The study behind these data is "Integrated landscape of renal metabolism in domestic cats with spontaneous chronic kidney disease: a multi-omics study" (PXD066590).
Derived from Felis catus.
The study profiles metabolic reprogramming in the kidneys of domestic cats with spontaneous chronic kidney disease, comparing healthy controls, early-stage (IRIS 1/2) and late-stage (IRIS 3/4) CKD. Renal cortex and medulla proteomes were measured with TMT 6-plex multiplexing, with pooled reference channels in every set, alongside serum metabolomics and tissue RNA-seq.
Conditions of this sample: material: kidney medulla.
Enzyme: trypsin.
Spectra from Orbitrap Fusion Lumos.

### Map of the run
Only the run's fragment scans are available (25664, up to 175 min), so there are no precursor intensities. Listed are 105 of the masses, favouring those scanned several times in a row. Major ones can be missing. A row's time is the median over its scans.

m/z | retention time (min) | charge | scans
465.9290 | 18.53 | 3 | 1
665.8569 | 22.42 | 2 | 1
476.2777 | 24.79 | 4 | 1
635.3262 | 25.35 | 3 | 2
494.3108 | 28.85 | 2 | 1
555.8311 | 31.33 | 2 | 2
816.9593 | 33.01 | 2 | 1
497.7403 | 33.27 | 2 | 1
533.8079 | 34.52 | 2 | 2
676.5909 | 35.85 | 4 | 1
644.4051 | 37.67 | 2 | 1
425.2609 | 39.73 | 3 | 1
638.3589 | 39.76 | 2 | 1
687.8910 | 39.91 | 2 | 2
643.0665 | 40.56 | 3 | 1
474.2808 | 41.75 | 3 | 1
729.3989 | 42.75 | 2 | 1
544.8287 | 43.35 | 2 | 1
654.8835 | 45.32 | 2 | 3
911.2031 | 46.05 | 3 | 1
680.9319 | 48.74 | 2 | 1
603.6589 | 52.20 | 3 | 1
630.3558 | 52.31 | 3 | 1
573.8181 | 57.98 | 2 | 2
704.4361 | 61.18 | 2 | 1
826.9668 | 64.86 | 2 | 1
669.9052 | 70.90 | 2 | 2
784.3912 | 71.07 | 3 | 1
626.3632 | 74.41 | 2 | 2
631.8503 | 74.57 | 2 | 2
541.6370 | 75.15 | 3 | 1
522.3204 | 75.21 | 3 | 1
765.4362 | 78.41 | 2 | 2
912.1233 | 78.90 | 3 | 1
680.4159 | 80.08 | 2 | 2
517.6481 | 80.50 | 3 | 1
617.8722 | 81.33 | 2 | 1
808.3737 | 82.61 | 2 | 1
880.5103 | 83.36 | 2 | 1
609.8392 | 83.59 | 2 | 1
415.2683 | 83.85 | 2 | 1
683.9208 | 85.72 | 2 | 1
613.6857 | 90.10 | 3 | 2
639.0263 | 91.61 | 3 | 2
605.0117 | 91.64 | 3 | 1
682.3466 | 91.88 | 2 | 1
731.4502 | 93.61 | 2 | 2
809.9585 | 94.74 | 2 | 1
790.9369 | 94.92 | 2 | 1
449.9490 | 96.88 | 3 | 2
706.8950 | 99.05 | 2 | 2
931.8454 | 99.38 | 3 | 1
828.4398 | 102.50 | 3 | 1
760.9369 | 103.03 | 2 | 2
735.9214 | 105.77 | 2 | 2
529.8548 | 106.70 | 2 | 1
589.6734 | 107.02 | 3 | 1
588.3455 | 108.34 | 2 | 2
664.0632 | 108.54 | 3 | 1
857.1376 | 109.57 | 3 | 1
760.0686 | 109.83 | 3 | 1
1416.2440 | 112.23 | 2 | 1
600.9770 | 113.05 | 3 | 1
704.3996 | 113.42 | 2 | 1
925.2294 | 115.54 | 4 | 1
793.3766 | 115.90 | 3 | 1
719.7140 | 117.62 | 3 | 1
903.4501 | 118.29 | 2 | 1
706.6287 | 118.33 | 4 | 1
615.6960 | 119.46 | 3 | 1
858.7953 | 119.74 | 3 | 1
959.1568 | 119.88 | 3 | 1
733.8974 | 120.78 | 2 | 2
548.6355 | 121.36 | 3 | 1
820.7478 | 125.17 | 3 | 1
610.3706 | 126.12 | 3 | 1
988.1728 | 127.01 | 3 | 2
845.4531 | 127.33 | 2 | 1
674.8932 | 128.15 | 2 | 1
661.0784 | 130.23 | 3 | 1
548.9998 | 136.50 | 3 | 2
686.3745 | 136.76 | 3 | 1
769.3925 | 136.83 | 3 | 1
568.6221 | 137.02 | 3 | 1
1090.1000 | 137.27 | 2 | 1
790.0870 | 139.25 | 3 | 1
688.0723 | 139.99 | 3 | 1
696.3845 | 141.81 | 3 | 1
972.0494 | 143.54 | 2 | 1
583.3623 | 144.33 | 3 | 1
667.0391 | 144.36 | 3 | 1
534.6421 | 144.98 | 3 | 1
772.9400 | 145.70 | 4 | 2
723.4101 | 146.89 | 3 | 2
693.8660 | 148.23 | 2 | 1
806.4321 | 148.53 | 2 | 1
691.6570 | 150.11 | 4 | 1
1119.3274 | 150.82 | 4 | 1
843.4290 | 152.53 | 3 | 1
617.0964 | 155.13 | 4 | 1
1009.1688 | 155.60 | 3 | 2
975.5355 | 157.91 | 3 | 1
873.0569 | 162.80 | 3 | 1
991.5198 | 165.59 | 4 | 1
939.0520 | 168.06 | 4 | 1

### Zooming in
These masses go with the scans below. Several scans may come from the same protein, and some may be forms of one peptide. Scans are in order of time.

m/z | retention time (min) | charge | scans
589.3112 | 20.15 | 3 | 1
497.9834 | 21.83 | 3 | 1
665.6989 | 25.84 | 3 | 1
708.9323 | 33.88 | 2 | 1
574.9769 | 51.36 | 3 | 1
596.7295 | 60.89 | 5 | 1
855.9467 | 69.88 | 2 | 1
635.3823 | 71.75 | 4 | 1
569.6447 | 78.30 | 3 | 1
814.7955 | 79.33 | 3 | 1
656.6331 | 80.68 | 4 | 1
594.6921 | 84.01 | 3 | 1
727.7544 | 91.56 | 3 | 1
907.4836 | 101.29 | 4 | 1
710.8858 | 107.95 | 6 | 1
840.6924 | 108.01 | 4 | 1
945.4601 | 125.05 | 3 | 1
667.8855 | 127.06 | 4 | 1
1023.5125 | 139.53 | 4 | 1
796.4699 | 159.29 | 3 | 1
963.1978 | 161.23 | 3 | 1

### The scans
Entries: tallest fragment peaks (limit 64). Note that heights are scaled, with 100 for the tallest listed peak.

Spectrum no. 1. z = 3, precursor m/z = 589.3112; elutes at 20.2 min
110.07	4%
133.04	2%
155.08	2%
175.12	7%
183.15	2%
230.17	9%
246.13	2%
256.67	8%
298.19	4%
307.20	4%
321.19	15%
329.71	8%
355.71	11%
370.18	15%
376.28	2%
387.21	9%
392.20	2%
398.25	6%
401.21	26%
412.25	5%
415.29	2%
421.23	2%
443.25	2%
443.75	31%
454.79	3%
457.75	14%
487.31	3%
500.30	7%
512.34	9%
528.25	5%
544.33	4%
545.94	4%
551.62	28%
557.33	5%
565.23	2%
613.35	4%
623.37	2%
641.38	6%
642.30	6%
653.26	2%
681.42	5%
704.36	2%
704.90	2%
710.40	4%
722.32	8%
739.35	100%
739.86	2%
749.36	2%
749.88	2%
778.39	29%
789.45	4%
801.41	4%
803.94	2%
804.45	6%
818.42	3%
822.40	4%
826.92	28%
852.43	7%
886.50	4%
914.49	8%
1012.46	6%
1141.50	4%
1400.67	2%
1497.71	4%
Assignments:
- 110.07: immonium H
- 133.04: immonium C(cam)
- 155.08: int PG
- 175.12: y1
- 183.15: a2
- 230.17: intact tag
- 370.18: y6 2+
- 415.29: int GK[+229.1629]
- 457.75: b6 2+
- 487.31: int K[+229.1629]E
- 512.34: int PGK[+229.1629]
- 528.25: y4
- 544.33: int GK[+229.1629]E
- 551.62: y12 3+
- 565.23: int PNSHE
- 641.38: int PGK[+229.1629]E
- 642.30: y5
- 704.36: int GK[+229.1629]EC[+57.0215]
- 722.32: y6-NH3
- 739.35: y6
- 749.88: y10 2+
- 778.39: y11 2+
- 801.41: int PGK[+229.1629]EC[+57.0215]
- 826.92: y12 2+
- 852.43: y7
- 886.50: a6
- 914.49: b6
- 1012.46: y8
- 1141.50: y9
Best candidate: IPGK[+229.1629]EC[+57.0215]IPNSHER
Probability: 99%
Source protein: Serotransferrin (TF, A0ABI7XZV6)

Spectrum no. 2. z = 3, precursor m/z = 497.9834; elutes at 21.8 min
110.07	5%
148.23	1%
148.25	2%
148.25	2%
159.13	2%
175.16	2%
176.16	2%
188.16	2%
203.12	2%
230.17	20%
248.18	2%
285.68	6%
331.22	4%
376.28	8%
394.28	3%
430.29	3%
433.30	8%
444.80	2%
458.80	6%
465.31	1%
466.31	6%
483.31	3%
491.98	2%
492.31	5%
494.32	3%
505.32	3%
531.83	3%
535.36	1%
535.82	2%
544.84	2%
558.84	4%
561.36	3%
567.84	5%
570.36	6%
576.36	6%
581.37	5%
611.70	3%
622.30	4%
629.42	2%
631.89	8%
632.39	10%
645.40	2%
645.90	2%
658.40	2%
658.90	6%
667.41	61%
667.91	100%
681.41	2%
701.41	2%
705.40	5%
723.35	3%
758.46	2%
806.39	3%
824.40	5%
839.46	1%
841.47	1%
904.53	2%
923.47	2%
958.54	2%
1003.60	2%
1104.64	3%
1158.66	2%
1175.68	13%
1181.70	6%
Assignments:
- 230.17: intact tag
- 331.22: b1
- 376.28: y1
- 394.28: b3 2+
- 430.29: b2
- 458.80: b4 2+
- 491.98: parent-H2O 3+
- 494.32: b5 2+
- 505.32: y2
- 531.83: y5 2+
- 558.84: b6 2+
- 576.36: y3
- 581.37: y6 2+
- 705.40: y4
Best candidate: [+229.1629]-TVK[+229.1629]EAEK[+229.1629]
Probability: 90%
Source protein: Serotransferrin (TF, A0ABI7XZV6)

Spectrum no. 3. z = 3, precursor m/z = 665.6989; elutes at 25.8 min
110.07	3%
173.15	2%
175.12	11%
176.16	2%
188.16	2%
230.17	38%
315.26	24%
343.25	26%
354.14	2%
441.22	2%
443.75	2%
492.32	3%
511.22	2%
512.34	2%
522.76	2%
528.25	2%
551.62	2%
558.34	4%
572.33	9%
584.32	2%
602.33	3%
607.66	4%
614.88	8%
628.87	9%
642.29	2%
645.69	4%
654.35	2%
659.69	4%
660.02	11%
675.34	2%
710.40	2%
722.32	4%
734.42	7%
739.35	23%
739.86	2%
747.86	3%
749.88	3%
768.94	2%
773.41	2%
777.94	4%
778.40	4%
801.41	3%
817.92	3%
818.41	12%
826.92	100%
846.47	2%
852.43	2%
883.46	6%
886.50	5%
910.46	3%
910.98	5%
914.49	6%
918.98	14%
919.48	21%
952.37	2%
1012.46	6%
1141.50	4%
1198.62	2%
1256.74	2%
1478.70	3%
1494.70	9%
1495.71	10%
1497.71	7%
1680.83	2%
Relative to scan 1, this peptide measures about 229.16 Da heavier. The peaks in common include that scan's y6, y7, y8, y9, y10 2+, y11 2+, y12 2+ and y12 3+. Moved by the same mass, divided by the ion's charge: that scan's b6 2+ to 572.33.
Assignments:
- 110.07: immonium H
- 175.12: y1
- 230.17: intact tag
- 315.26: a1
- 343.25: b1
- 354.14: int SHE
- 441.22: y3
- 492.32: b5 2+
- 511.22: y4-NH3
- 512.34: int PGK[+229.1629]
- 528.25: y4
- 551.62: y12 3+
- 572.33: b6 2+
- 628.87: b7 2+
- 642.29: y5
- 659.69: parent-H2O 3+
- 660.02: parent-NH3 3+
- 722.32: y6-NH3
- 734.42: b9 2+
- 739.35: y6
- 749.88: y10 2+
- 768.94: b10-H2O 2+
- 777.94: b10 2+
- 778.40: y11 2+
- 801.41: int PGK[+229.1629]EC[+57.0215]
- 817.92: y12-H2O 2+
- 818.41: y12-NH3 2+
- 826.92: y12 2+
- 846.47: b11 2+
- 852.43: y7
- 910.98: b12 2+
- 914.49: int PGK[+229.1629]EC[+57.0215]I
- 1012.46: y8
- 1141.50: y9
- 1256.74: b7
Best candidate: [+229.1629]-IPGK[+229.1629]EC[+57.0215]IPNSHER
Probability: 99%
Source protein: Serotransferrin (TF, A0ABI7XZV6)

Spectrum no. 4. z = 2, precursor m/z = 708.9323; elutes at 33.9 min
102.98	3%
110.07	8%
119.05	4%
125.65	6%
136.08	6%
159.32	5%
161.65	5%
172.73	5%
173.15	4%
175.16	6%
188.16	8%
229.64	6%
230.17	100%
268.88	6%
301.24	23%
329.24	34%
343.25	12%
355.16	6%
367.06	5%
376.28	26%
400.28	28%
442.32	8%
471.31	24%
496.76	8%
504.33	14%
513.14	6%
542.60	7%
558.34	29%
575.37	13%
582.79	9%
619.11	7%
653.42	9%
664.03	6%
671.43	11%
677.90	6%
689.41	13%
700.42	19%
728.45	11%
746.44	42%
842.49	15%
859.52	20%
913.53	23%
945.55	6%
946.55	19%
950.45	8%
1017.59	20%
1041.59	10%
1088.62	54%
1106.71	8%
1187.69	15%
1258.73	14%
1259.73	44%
Assignments:
- 230.17: intact tag
- 301.24: a1
- 329.24: b1
- 376.28: y1
- 400.28: b2
- 471.31: b3
- 504.33: y2
- 558.34: b4
- 575.37: y3
- 653.42: b5-H2O
- 671.43: b5
- 689.41: y4
- 700.42: parent-NH3 2+
- 728.45: b6
- 746.44: y5
- 842.49: b7
- 859.52: y6
- 913.53: b8
- 946.55: y7
- 1017.59: y8
- 1041.59: b9
- 1088.62: y9
Best candidate: [+229.1629]-VAASIGNAQK[+229.1629]
Probability: 99%
Source protein: PDZ and LIM domain 1 (PDLIM1, A0ABI7XWP8)

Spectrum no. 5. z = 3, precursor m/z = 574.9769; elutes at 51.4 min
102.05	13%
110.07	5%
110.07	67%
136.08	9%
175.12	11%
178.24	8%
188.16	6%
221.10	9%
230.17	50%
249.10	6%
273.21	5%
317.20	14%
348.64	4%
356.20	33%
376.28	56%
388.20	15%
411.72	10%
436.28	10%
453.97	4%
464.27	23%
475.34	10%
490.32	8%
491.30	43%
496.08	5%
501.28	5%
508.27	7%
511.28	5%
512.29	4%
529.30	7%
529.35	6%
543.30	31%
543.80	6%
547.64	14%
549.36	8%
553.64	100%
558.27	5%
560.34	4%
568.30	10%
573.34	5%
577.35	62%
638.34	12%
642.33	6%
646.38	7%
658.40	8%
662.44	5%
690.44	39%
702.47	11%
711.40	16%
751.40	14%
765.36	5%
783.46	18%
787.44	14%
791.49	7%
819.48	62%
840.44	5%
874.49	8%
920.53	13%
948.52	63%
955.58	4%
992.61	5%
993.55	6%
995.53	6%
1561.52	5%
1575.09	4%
Assignments:
- 102.05: immonium E
- 110.07: immonium H
- 230.17: intact tag
- 317.20: b1
- 356.20: y4-CH4SO 2+
- 376.28: y1
- 388.20: y4 2+
- 436.28: a2
- 464.27: b2
- 491.30: y2
- 549.36: a3
- 553.64: parent-CH4SO 3+
- 577.35: b3
- 638.34: y3
- 662.44: a4
- 690.44: b4
- 711.40: y4-CH4SO
- 791.49: a5
- 819.48: b5
- 840.44: y5-CH4SO
- 920.53: a6
- 948.52: b6
Best candidate: [+229.1629]-SFILEEHM[+15.9949]DK[+229.1629]
Probability: 99%
Source protein: 3-hydroxyisobutyryl-CoA hydrolase (HIBCH, A0ABI7ZCK7)

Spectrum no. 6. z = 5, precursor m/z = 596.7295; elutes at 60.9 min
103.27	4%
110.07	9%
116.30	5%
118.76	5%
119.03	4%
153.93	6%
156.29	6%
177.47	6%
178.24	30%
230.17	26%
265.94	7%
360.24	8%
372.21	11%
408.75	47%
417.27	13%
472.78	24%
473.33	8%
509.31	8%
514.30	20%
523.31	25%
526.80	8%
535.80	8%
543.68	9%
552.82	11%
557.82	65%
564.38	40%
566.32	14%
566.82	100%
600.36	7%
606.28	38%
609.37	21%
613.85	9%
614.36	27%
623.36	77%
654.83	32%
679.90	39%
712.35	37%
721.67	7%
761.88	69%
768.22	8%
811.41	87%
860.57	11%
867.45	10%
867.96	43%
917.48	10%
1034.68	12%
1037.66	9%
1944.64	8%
Assignments:
- 110.07: immonium H
- 230.17: intact tag
- 408.75: b4 2+
- 472.78: b5 2+
- 514.30: b6-H2O 2+
- 523.31: b6 2+
- 557.82: b7-H2O 2+
- 566.82: b7 2+
- 606.28: y4
- 614.36: b8-H2O 2+
- 623.36: b8 2+
- 654.83: y8 2+
- 679.90: b9 2+
- 712.35: y9 2+
- 761.88: y10 2+
- 811.41: y11 2+
- 867.96: y12 2+
Best candidate: [+229.1629]-K[+229.1629]GGDQTSLLVVDK[+229.1629]ETDHMYR
Probability: 99%
Source protein: PDZ domain-containing protein (PDZK1, A0ABI7ZKX1)

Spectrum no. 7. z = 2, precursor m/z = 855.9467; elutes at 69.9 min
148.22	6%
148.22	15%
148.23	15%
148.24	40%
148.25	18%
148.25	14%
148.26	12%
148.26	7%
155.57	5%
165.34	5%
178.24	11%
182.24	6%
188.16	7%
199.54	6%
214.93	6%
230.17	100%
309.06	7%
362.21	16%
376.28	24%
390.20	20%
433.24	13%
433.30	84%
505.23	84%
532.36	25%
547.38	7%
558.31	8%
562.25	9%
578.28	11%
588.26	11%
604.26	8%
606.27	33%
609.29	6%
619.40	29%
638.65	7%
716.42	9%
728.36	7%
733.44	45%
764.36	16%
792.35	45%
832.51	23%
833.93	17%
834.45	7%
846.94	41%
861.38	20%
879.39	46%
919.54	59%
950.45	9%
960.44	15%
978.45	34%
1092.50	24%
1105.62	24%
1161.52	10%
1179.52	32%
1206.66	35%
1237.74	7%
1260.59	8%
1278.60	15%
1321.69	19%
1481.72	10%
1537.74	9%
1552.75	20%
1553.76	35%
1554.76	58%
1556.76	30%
Assignments:
- 230.17: intact tag
- 362.21: a1
- 376.28: y1
- 390.20: b1
- 433.30: y2
- 505.23: b2
- 532.36: y3
- 578.28: a3
- 588.26: b3-H2O
- 606.27: b3
- 619.40: y4
- 716.42: y5-NH3
- 733.44: y5
- 764.36: a4
- 792.35: b4
- 832.51: y6
- 846.94: parent-H2O 2+
- 861.38: b5-H2O
- 879.39: b5
- 919.54: y7
- 950.45: a6
- 960.44: b6-H2O
- 978.45: b6
- 1092.50: b7
- 1105.62: y8
- 1161.52: b8-H2O
- 1179.52: b8
- 1206.66: y9
- 1260.59: b9-H2O
- 1278.60: b9
- 1321.69: y10
Best candidate: [+229.1629]-C[+57.0215]DTWSVNSVGK[+229.1629]
Probability: 99%
Source protein: Serotransferrin (TF, A0ABI7XZV6)

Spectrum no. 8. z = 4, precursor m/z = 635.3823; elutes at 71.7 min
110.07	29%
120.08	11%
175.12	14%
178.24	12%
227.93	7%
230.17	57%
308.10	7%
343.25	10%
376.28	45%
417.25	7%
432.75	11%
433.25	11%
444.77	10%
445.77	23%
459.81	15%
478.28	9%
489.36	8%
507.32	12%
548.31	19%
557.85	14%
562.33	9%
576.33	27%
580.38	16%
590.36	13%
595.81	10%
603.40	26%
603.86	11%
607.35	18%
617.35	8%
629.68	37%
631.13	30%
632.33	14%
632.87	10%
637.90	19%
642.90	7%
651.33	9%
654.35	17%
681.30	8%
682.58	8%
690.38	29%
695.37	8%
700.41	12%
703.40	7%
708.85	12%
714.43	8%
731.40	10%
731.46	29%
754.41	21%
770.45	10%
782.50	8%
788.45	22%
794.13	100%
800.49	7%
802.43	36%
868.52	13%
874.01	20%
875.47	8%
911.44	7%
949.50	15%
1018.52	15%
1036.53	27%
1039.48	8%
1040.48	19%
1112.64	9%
Assignments:
- 120.08: immonium F
- 230.17: intact tag
- 376.28: y1
- 445.77: b4 2+
- 459.81: y4 2+
- 576.33: b6 2+
- 580.38: y6 2+
- 631.13: parent-NH3 4+
- 632.87: b7 2+
- 637.90: y7 2+
- 690.38: b8 2+
- 754.41: b9 2+
- 802.43: b10-NH3 2+
Best candidate: [+229.1629]-K[+229.1629]TSDFNLDQLQGK[+229.1629]K[+229.1629]
Probability: 99%
Source protein: Serotransferrin (TF, A0ABI7XZV6)

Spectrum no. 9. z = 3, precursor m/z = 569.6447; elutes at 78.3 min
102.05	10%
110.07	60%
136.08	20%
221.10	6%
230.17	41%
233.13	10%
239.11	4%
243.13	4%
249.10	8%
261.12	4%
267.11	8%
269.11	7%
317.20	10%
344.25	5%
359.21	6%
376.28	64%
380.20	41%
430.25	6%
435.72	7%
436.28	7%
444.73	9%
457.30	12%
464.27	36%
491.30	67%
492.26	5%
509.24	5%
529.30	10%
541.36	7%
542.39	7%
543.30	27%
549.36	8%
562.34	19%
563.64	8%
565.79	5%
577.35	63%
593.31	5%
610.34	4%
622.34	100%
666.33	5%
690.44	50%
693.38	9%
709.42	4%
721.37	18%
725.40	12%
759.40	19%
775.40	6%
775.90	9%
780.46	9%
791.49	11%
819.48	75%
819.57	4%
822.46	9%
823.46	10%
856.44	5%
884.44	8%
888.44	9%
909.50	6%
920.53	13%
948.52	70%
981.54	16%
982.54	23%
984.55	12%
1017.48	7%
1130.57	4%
Compared with scan 5, the neutral mass is about 16.00 Da lighter. The peaks in common include that scan's b1, b2, b3, b4, b5, b6, y1 and y2. Shifted by that mass, divided by the ion's charge: that scan's y3 to 622.34, y4 2+ to 380.20.
Assignments:
- 102.05: immonium E
- 110.07: immonium H
- 230.17: intact tag
- 239.11: int EH-CO
- 243.13: int LE
- 249.10: int EH-H2O
- 267.11: int EH
- 269.11: int HM
- 317.20: b1
- 376.28: y1
- 380.20: y4 2+
- 435.72: y5-H2O 2+
- 436.28: a2
- 444.73: y5 2+
- 464.27: b2
- 491.30: y2
- 509.24: y6 2+
- 543.30: b7 2+
- 549.36: a3
- 563.64: parent-H2O 3+
- 565.79: y7 2+
- 577.35: b3
- 622.34: y3
- 666.33: b9 2+
- 690.44: b4
- 759.40: y4
- 791.49: a5
- 819.48: b5
- 888.44: y5
- 920.53: a6
- 948.52: b6
- 1017.48: y6
- 1130.57: y7
Best candidate: [+229.1629]-SFILEEHMDK[+229.1629]
Probability: 99%
Source protein: 3-hydroxyisobutyryl-CoA hydrolase (HIBCH, A0ABI7ZCK7)

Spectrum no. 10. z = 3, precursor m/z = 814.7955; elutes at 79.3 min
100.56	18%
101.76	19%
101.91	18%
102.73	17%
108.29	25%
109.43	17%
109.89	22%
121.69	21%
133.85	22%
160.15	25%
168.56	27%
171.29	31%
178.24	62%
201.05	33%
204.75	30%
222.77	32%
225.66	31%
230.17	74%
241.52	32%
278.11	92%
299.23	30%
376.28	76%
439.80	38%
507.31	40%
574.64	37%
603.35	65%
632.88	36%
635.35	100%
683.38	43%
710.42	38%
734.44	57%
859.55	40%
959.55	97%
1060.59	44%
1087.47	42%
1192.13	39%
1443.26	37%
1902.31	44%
Assignments:
- 230.17: intact tag
- 376.28: y1
- 635.35: b7 2+
- 683.38: b8-NH3 2+
- 734.44: y5
- 959.55: y7
- 1060.59: y8
Best candidate: [+229.1629]-K[+229.1629]GVYM[+15.9949]TDITPQGVAMK[+229.1629]
Probability: 90%
Source protein: PDZ domain-containing protein (PDZK1, A0ABI7ZKX1)

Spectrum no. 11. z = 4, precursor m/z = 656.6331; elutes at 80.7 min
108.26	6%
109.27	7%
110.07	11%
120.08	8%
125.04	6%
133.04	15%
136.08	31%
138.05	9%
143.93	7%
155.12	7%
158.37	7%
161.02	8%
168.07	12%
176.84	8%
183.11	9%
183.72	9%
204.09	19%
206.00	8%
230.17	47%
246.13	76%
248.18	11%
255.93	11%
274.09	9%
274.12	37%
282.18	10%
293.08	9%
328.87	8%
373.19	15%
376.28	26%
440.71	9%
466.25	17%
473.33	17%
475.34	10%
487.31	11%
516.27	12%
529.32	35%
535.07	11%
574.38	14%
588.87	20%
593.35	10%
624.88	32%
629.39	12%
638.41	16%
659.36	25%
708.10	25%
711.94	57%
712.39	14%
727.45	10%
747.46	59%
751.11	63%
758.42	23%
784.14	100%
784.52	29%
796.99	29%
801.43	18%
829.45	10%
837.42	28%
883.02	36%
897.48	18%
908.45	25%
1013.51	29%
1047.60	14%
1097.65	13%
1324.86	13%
Assignments:
- 120.08: immonium F
- 133.04: a1
- 230.17: intact tag
- 246.13: a2
- 274.12: b2
- 373.19: b3
- 376.28: y1
- 475.34: y2
- 487.31: int EK[+229.1629]
- 516.27: b7 2+
- 588.87: y6 2+
- 638.41: y7 2+
- 659.36: int EK[+229.1629]GD
- 708.10: y13 3+
- 711.94: y8 2+
- 747.46: y9 2+
- 751.11: y14 3+
- 784.14: y15 3+
- 796.99: y10 2+
- 883.02: y12 2+
Best candidate: C[+57.0215]LVEK[+229.1629]GDVAFVK[+229.1629]DQTVK[+229.1629]
Probability: 99%
Source protein: Serotransferrin (TF, A0ABI7XZV6)

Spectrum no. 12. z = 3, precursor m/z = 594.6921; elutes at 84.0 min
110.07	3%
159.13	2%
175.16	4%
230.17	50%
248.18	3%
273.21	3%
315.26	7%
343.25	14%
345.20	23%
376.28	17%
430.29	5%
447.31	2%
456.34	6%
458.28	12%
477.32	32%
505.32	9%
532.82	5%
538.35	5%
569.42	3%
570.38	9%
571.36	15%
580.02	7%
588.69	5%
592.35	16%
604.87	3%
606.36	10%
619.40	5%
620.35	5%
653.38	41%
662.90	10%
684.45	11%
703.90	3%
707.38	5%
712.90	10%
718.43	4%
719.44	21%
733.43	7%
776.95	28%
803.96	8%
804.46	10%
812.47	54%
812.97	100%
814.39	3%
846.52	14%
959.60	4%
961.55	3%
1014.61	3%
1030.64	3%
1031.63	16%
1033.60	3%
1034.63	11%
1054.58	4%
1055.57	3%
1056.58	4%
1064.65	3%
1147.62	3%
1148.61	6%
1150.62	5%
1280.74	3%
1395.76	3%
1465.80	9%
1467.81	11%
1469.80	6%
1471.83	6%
Assignments:
- 230.17: intact tag
- 345.20: b1
- 376.28: y1
- 430.29: a2
- 458.28: b2
- 477.32: y2
- 532.82: y5 2+
- 538.35: b5 2+
- 571.36: b3
- 588.69: parent-H2O 3+
- 592.35: y3
- 606.36: y6 2+
- 653.38: b7 2+
- 662.90: y7 2+
- 703.90: b8 2+
- 707.38: y4
- 718.43: b4
- 719.44: y8 2+
Best candidate: [+229.1629]-DLLFK[+229.1629]DDTK[+229.1629]
Probability: 99%
Source protein: Serotransferrin (TF, A0ABI7XZV6)

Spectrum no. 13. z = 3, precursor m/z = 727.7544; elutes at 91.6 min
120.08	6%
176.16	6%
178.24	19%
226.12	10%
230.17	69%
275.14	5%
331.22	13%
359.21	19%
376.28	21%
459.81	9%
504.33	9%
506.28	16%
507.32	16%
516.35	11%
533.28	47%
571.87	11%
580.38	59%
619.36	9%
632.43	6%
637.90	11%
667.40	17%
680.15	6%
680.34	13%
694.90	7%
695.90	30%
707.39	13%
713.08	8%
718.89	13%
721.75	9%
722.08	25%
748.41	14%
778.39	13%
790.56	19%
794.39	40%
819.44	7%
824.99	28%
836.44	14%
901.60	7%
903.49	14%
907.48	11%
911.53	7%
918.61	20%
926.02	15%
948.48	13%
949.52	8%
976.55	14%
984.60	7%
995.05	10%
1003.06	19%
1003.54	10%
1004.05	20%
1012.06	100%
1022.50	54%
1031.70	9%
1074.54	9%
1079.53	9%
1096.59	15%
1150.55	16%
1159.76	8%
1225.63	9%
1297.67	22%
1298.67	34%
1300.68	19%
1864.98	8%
Against scan 8, the neutral mass is about 357.26 Da lighter. The peaks in common include that scan's y1, y4 2+, y6 2+ and y7 2+.
Assignments:
- 120.08: immonium F
- 230.17: intact tag
- 331.22: b1
- 376.28: y1
- 459.81: y4 2+
- 516.35: y5 2+
- 533.28: b3
- 571.87: y6-NH3 2+
- 580.38: y6 2+
- 637.90: y7 2+
- 680.34: b4
- 721.75: parent-H2O 3+
- 722.08: parent-NH3 3+
- 790.56: y3
- 794.39: b5
- 824.99: y10 2+
- 901.60: y4-NH3
- 903.49: b12 2+
- 907.48: b6
- 918.61: y4
- 926.02: y12 2+
- 1022.50: b7
- 1031.70: y5
- 1150.55: b8
- 1159.76: y6
Best candidate: [+229.1629]-TSDFNLDQLQGK[+229.1629]K[+229.1629]
Probability: 99%
Source protein: Serotransferrin (TF, A0ABI7XZV6)

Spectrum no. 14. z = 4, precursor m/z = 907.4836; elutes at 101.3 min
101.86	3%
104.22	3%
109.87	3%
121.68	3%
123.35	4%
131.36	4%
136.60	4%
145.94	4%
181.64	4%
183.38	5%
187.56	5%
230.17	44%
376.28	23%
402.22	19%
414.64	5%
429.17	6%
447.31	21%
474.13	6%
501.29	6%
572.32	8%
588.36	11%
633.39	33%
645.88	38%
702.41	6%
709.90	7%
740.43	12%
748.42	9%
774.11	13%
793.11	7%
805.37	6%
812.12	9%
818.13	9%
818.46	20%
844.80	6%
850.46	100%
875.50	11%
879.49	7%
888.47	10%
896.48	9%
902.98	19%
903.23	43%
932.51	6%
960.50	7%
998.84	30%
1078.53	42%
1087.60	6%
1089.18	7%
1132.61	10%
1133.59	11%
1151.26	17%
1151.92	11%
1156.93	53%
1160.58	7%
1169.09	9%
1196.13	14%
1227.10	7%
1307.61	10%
Assignments:
- 230.17: intact tag
- 376.28: y1
- 402.22: b2
- 447.31: y2
- 501.29: b3
- 572.32: b4
- 588.36: b7 2+
- 633.39: y3
- 645.88: b8 2+
- 702.41: b13 3+
- 709.90: b9 2+
- 740.43: b14 3+
- 748.42: y4
- 774.11: b15 3+
- 793.11: b16 3+
- 812.12: b17 3+
- 818.46: b6
- 850.46: b18 3+
- 888.47: b19 3+
- 902.98: parent-H2O 4+
- 903.23: parent-NH3 4+
- 960.50: b21 3+
- 998.84: b22 3+
- 1078.53: y7
- 1160.58: y17-NH3 2+
- 1169.09: y17 2+
- 1307.61: y10
Best candidate: [+229.1629]-GDVAFVK[+229.1629]DQTVK[+229.1629]ENTGGN[+0.9840]NSEDWAK[+229.1629]
Probability: 65%
Lower-ranked matches: [+229.1629]-GDVAFVK[+229.1629]DQTVK[+229.1629]ENTGGNN[+0.9840]SEDWAK[+229.1629], probability 25%; [+229.1629]-GDVAFVK[+229.1629]DQTVK[+229.1629]EN[+0.9840]TGGNNSEDWAK[+229.1629], probability 5%
Source protein: Serotransferrin (TF, A0ABI7XZV6)

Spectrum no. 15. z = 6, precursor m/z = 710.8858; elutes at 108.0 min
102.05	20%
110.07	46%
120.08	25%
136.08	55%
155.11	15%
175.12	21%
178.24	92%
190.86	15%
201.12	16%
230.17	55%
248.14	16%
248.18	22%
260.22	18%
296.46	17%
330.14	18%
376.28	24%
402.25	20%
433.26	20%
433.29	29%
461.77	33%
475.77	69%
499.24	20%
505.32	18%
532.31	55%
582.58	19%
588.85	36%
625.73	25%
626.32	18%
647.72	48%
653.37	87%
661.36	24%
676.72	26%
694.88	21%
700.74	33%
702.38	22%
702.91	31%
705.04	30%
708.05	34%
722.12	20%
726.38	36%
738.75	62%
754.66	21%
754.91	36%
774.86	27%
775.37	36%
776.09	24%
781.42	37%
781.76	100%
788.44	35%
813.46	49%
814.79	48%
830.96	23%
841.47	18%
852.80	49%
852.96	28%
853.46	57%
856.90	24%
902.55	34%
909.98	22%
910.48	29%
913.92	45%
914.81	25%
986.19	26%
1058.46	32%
Assignments:
- 102.05: immonium E
- 110.07: immonium H
- 175.12: y1
- 230.17: intact tag
- 475.77: b8 2+
- 532.31: b9 2+
- 588.85: b10 2+
- 647.72: y14 3+
- 653.37: b11 2+
- 676.72: y15 3+
- 702.91: b12 2+
- 708.05: parent-NH3 6+
- 738.75: y17 3+
- 781.76: y18 3+
- 788.44: b14 2+
- 813.46: b7
- 814.79: y19 3+
- 852.80: y20 3+
- 852.96: b15 2+
- 853.46: b15 2+ iso1
- 902.55: y13 2+
- 909.98: b16 2+
- 910.48: b16 2+ iso1
- 914.81: y22 3+
Best candidate: [+229.1629]-AGVLAGDHLIEVNGENVEDASHEEVVAK[+229.1629]VK[+229.1629]SSGGR
Probability: 90%
Source protein: PDZ domain-containing protein (PDZK1, A0ABI7ZKX1)

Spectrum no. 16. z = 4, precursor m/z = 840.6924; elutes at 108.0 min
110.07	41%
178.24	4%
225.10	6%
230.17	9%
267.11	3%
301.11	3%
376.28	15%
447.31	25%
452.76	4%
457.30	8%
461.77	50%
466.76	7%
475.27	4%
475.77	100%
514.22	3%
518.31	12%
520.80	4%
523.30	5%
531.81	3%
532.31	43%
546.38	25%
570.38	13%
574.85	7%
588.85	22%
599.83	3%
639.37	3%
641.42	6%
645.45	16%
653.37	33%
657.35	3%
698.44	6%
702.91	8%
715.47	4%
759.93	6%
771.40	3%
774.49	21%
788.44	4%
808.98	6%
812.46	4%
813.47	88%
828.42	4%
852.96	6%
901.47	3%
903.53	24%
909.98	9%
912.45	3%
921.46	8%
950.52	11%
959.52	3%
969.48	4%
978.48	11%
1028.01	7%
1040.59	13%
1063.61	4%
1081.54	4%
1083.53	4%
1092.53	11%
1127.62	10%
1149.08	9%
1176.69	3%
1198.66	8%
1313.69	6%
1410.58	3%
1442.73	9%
Compared with scan 15, the neutral mass is about 900.53 Da lighter. The peaks in common include that scan's b8 2+, b9 2+, b10 2+, b11 2+, b12 2+, b14 2+, b15 2+ and b16 2+.
Assignments:
- 110.07: immonium H
- 225.10: int SH
- 230.17: intact tag
- 267.11: int HE
- 301.11: int NGE
- 376.28: y1
- 447.31: y2
- 457.30: b3
- 466.76: b8-H2O 2+
- 475.77: b8 2+
- 520.80: y7 2+
- 523.30: b9-H2O 2+
- 532.31: b9 2+
- 546.38: y3
- 570.38: b4
- 588.85: b10 2+
- 599.83: y9 2+
- 641.42: b5
- 645.45: y4
- 653.37: b11 2+
- 657.35: y10 2+
- 698.44: b6
- 702.91: b12 2+
- 759.93: b13 2+
- 771.40: y12 2+
- 774.49: y5
- 788.44: b14 2+
- 813.47: b7
- 828.42: y13 2+
- 852.96: b15 2+
- 901.47: b16-NH3 2+
- 903.53: y6
- 909.98: b16 2+
- 912.45: y15-H2O 2+
- 921.46: y15 2+
- 950.52: b8
- 959.52: b17 2+
- 969.48: y16-H2O 2+
- 978.48: y16 2+
- 1028.01: y17 2+
- 1040.59: y7
- 1063.61: b9
- 1081.54: b19 2+
- 1083.53: y18-H2O 2+
- 1092.53: y18 2+
- 1127.62: y8
- 1149.08: y19 2+
- 1176.69: b10
- 1198.66: y9
- 1313.69: y10
- 1442.73: y11
Best candidate: [+229.1629]-AGVLAGDHLIEVNGENVEDASHEEVVAK[+229.1629]
Probability: 99%
Source protein: PDZ domain-containing protein (PDZK1, A0ABI7ZKX1)

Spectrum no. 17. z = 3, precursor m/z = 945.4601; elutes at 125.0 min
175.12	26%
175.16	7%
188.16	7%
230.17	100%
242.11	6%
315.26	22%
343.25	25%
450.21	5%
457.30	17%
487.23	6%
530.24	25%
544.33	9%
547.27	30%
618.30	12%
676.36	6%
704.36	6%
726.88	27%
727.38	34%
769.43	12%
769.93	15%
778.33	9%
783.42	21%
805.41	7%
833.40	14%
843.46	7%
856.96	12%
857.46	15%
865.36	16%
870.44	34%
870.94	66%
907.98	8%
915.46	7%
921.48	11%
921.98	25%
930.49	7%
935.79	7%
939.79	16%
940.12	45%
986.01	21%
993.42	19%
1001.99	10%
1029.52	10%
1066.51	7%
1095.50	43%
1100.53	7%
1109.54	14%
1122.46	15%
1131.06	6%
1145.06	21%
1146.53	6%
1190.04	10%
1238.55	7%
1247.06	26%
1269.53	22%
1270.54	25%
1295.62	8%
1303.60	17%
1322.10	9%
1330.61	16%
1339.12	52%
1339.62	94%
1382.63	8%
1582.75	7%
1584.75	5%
Assignments:
- 175.12: y1
- 230.17: intact tag
- 242.11: int PGS
- 315.26: a1
- 343.25: b1
- 450.21: y4
- 457.30: b2
- 530.24: y5-NH3
- 544.33: b3
- 547.27: y5
- 618.30: y6
- 676.36: a4
- 704.36: b4
- 726.88: b8 2+
- 727.38: b8 2+ iso1
- 778.33: y7
- 783.42: b9 2+
- 805.41: a5
- 833.40: b5
- 856.96: b10 2+
- 857.46: b10 2+ iso1
- 865.36: y8
- 870.44: y13 2+
- 870.94: y13 2+ iso1
- 921.48: b11 2+
- 939.79: parent-NH3 3+
- 940.12: parent-NH3 3+ iso1
- 993.42: y9
- 1095.50: b7
- 1100.53: b14-NH3 2+
- 1122.46: y10
- 1269.53: y11
- 1270.54: y11 iso1
- 1382.63: y12
Best candidate: [+229.1629]-INSC[+57.0215]EFDK[+229.1629]IFEQSC[+57.0215]APGSMR
Probability: 99%
Source protein: Serotransferrin (TF, A0ABI7XZV6)

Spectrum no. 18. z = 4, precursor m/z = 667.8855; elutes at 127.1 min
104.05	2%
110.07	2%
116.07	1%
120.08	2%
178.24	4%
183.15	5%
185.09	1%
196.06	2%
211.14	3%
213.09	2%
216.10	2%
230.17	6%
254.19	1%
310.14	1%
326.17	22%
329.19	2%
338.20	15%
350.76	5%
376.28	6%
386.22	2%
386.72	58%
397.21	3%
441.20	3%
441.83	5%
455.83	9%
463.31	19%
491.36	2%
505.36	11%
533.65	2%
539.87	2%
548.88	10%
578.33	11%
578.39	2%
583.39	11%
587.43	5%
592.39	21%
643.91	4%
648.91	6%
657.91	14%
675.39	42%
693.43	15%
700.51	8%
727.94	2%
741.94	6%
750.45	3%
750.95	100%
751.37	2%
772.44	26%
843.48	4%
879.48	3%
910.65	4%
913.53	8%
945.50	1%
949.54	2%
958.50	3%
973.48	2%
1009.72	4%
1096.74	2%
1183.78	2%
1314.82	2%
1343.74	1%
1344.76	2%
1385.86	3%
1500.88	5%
Assignments:
- 104.05: immonium M
- 183.15: int IP-CO
- 185.09: int DP-CO
- 211.14: int IP
- 213.09: int DP
- 230.17: intact tag
- 310.14: int PPD
- 326.17: int DPL
- 329.19: y4-H2O 2+
- 338.20: y4 2+
- 350.76: b2 2+
- 376.28: y1
- 386.72: y5 2+
- 397.21: int ADPL
- 441.20: int DPLD
- 455.83: b4 2+
- 463.31: y2
- 505.36: b5 2+
- 539.87: b6-H2O 2+
- 548.88: b6 2+
- 578.33: y3
- 583.39: b7-H2O 2+
- 587.43: b1
- 592.39: b7 2+
- 648.91: b8-H2O 2+
- 657.91: b8 2+
- 675.39: y4
- 693.43: b9 2+
- 700.51: b2
- 741.94: b10-H2O 2+
- 750.95: b10 2+
- 772.44: y5
- 843.48: y6
- 910.65: b4
- 913.53: b13 2+
- 958.50: y7
- 1009.72: b5
- 1096.74: b6
- 1183.78: b7
- 1314.82: b8
- 1385.86: b9
- 1500.88: b10
Best candidate: [+229.1629]-K[+229.1629]IPIVSSMADPLDAPPDSK[+229.1629]
Probability: 99%
Source protein: PDZ domain-containing protein (PDZK1, A0ABI7ZKX1)

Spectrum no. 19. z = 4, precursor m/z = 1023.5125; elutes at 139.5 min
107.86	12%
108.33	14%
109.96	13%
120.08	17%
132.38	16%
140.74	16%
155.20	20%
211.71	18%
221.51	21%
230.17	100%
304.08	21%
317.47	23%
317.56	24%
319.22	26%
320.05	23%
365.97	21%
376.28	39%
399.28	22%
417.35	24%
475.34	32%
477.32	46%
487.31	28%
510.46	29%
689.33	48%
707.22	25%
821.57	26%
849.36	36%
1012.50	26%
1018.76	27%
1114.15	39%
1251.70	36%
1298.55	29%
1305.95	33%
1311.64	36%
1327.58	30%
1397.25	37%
Assignments:
- 120.08: immonium F
- 230.17: intact tag
- 376.28: y1
- 477.32: y2
- 689.33: b4
- 849.36: b5
- 1114.15: y13 2+
- 1251.70: y15 2+
- 1298.55: b9
- 1327.58: b18 2+
- 1397.25: y17 2+
Best candidate: [+229.1629]-TENDC[+57.0215]SSQFC[+57.0215]MFQSETK[+229.1629]DLLFK[+229.1629]DDTK[+229.1629]
Probability: 90%
Source protein: Serotransferrin (TF, A0ABI7XZV6)

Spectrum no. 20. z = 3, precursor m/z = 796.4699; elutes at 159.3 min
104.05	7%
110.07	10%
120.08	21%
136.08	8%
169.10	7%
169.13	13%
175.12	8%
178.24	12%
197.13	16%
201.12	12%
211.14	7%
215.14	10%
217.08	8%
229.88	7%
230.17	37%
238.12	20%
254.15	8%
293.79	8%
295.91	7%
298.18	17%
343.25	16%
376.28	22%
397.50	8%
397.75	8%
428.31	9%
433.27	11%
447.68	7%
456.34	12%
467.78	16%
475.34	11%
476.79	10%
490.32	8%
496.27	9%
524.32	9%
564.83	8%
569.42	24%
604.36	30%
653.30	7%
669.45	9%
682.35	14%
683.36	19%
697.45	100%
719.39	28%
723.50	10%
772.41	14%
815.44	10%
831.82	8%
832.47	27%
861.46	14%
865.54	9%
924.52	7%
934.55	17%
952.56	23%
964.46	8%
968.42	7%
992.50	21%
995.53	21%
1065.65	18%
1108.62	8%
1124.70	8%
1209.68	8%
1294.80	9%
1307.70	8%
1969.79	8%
Assignments:
- 136.08: immonium Y
- 230.17: intact tag
- 343.25: b1
- 376.28: y1
- 490.32: y2
- 604.36: y3
- 669.45: a5
- 697.45: b5
- 719.39: y4
- 815.44: y5-NH3
- 832.47: y5
- 865.54: b7
- 934.55: b8-H2O
- 952.56: b8
- 995.53: y6
- 1065.65: b9
- 1108.62: y7
- 1209.68: y8
Best candidate: [+229.1629]-LPSGLPASLLTLYLDNNK[+229.1629]
Probability: 99%
Source protein: Lumican (LUM, A0ABI7X670)

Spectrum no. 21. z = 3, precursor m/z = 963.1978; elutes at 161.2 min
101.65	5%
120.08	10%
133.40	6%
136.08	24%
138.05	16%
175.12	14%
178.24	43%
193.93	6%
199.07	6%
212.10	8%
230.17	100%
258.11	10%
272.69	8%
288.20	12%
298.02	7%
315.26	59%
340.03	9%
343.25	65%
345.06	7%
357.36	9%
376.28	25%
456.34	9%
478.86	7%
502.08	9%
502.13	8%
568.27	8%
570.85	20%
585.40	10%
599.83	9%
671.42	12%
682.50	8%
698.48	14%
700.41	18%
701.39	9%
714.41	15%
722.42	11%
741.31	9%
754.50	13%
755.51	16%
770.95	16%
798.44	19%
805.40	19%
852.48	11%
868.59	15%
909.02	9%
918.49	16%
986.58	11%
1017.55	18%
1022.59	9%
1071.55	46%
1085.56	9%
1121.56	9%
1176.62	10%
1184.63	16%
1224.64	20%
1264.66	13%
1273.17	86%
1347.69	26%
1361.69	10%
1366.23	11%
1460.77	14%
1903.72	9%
Assignments:
- 136.08: immonium Y
- 175.12: y1
- 230.17: intact tag
- 288.20: y2
- 315.26: a1
- 343.25: b1
- 570.85: b6 2+
- 701.39: int PK[+229.1629]MD
- 714.41: b8 2+
- 722.42: y6
- 770.95: b9 2+
- 798.44: int PPK[+229.1629]MD
- 852.48: b10 2+
- 909.02: b11 2+
- 1071.55: y9
- 1184.63: y10
- 1224.64: y18 2+
- 1264.66: y19-NH3 2+
- 1273.17: y19 2+
- 1347.69: y11
- 1460.77: y12
Best candidate: [+229.1629]-IPPK[+229.1629]MDTWLYLGYEYVTALR
Probability: 99%
Source protein: Serotransferrin (TF, A0ABI7XZV6)

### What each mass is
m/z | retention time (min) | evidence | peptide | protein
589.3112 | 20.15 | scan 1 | IPGK[+229.1629]EC[+57.0215]IPNSHER | Serotransferrin (A0ABI7XZV6)
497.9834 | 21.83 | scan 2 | [+229.1629]-TVK[+229.1629]EAEK[+229.1629] | Serotransferrin (A0ABI7XZV6)
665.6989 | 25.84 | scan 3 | [+229.1629]-IPGK[+229.1629]EC[+57.0215]IPNSHER | Serotransferrin (A0ABI7XZV6)
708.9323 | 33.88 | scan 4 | [+229.1629]-VAASIGNAQK[+229.1629] | PDLIM1
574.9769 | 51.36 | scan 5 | [+229.1629]-SFILEEHM[+15.9949]DK[+229.1629] | HIBCH
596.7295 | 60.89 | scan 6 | [+229.1629]-K[+229.1629]GGDQTSLLVVDK[+229.1629]ETDHMYR | PDZK1
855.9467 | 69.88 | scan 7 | [+229.1629]-C[+57.0215]DTWSVNSVGK[+229.1629] | Serotransferrin (A0ABI7XZV6)
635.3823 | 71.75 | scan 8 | [+229.1629]-K[+229.1629]TSDFNLDQLQGK[+229.1629]K[+229.1629] | Serotransferrin (A0ABI7XZV6)
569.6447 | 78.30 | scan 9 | [+229.1629]-SFILEEHMDK[+229.1629] | HIBCH
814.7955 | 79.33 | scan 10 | [+229.1629]-K[+229.1629]GVYM[+15.9949]TDITPQGVAMK[+229.1629] | PDZK1
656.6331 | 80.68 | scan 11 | C[+57.0215]LVEK[+229.1629]GDVAFVK[+229.1629]DQTVK[+229.1629] | Serotransferrin (A0ABI7XZV6)
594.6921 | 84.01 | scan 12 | [+229.1629]-DLLFK[+229.1629]DDTK[+229.1629] | Serotransferrin (A0ABI7XZV6)
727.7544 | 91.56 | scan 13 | [+229.1629]-TSDFNLDQLQGK[+229.1629]K[+229.1629] | Serotransferrin (A0ABI7XZV6)
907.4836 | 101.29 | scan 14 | [+229.1629]-GDVAFVK[+229.1629]DQTVK[+229.1629]ENTGGN[+0.9840]NSEDWAK[+229.1629] (site uncertain) | Serotransferrin (A0ABI7XZV6)
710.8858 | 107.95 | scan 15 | [+229.1629]-AGVLAGDHLIEVNGENVEDASHEEVVAK[+229.1629]VK[+229.1629]SSGGR | PDZK1
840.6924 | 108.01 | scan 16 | [+229.1629]-AGVLAGDHLIEVNGENVEDASHEEVVAK[+229.1629] | PDZK1
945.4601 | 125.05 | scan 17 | [+229.1629]-INSC[+57.0215]EFDK[+229.1629]IFEQSC[+57.0215]APGSMR | Serotransferrin (A0ABI7XZV6)
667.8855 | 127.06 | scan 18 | [+229.1629]-K[+229.1629]IPIVSSMADPLDAPPDSK[+229.1629] | PDZK1
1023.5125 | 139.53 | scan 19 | [+229.1629]-TENDC[+57.0215]SSQFC[+57.0215]MFQSETK[+229.1629]DLLFK[+229.1629]DDTK[+229.1629] | Serotransferrin (A0ABI7XZV6)
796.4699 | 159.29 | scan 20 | [+229.1629]-LPSGLPASLLTLYLDNNK[+229.1629] | LUM
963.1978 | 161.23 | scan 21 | [+229.1629]-IPPK[+229.1629]MDTWLYLGYEYVTALR | Serotransferrin (A0ABI7XZV6)

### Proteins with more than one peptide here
- Scans 1, 2, 3, 7, 8, 11, 12, 13, 14, 17, 19 and 21: 11 peptides of Serotransferrin (TF, A0ABI7XZV6). These scans cover residues 122-135, 329-348, 379-389, 497-516, 530-542, 552-581, 599-605 and 640-665 of its 708 residues.
- Scans 6, 10, 15, 16 and 18: 5 peptides of PDZ domain-containing protein (PDZK1, A0ABI7ZKX1). These scans cover residues 231-281, 385-404 and 540-558 of its 592 residues.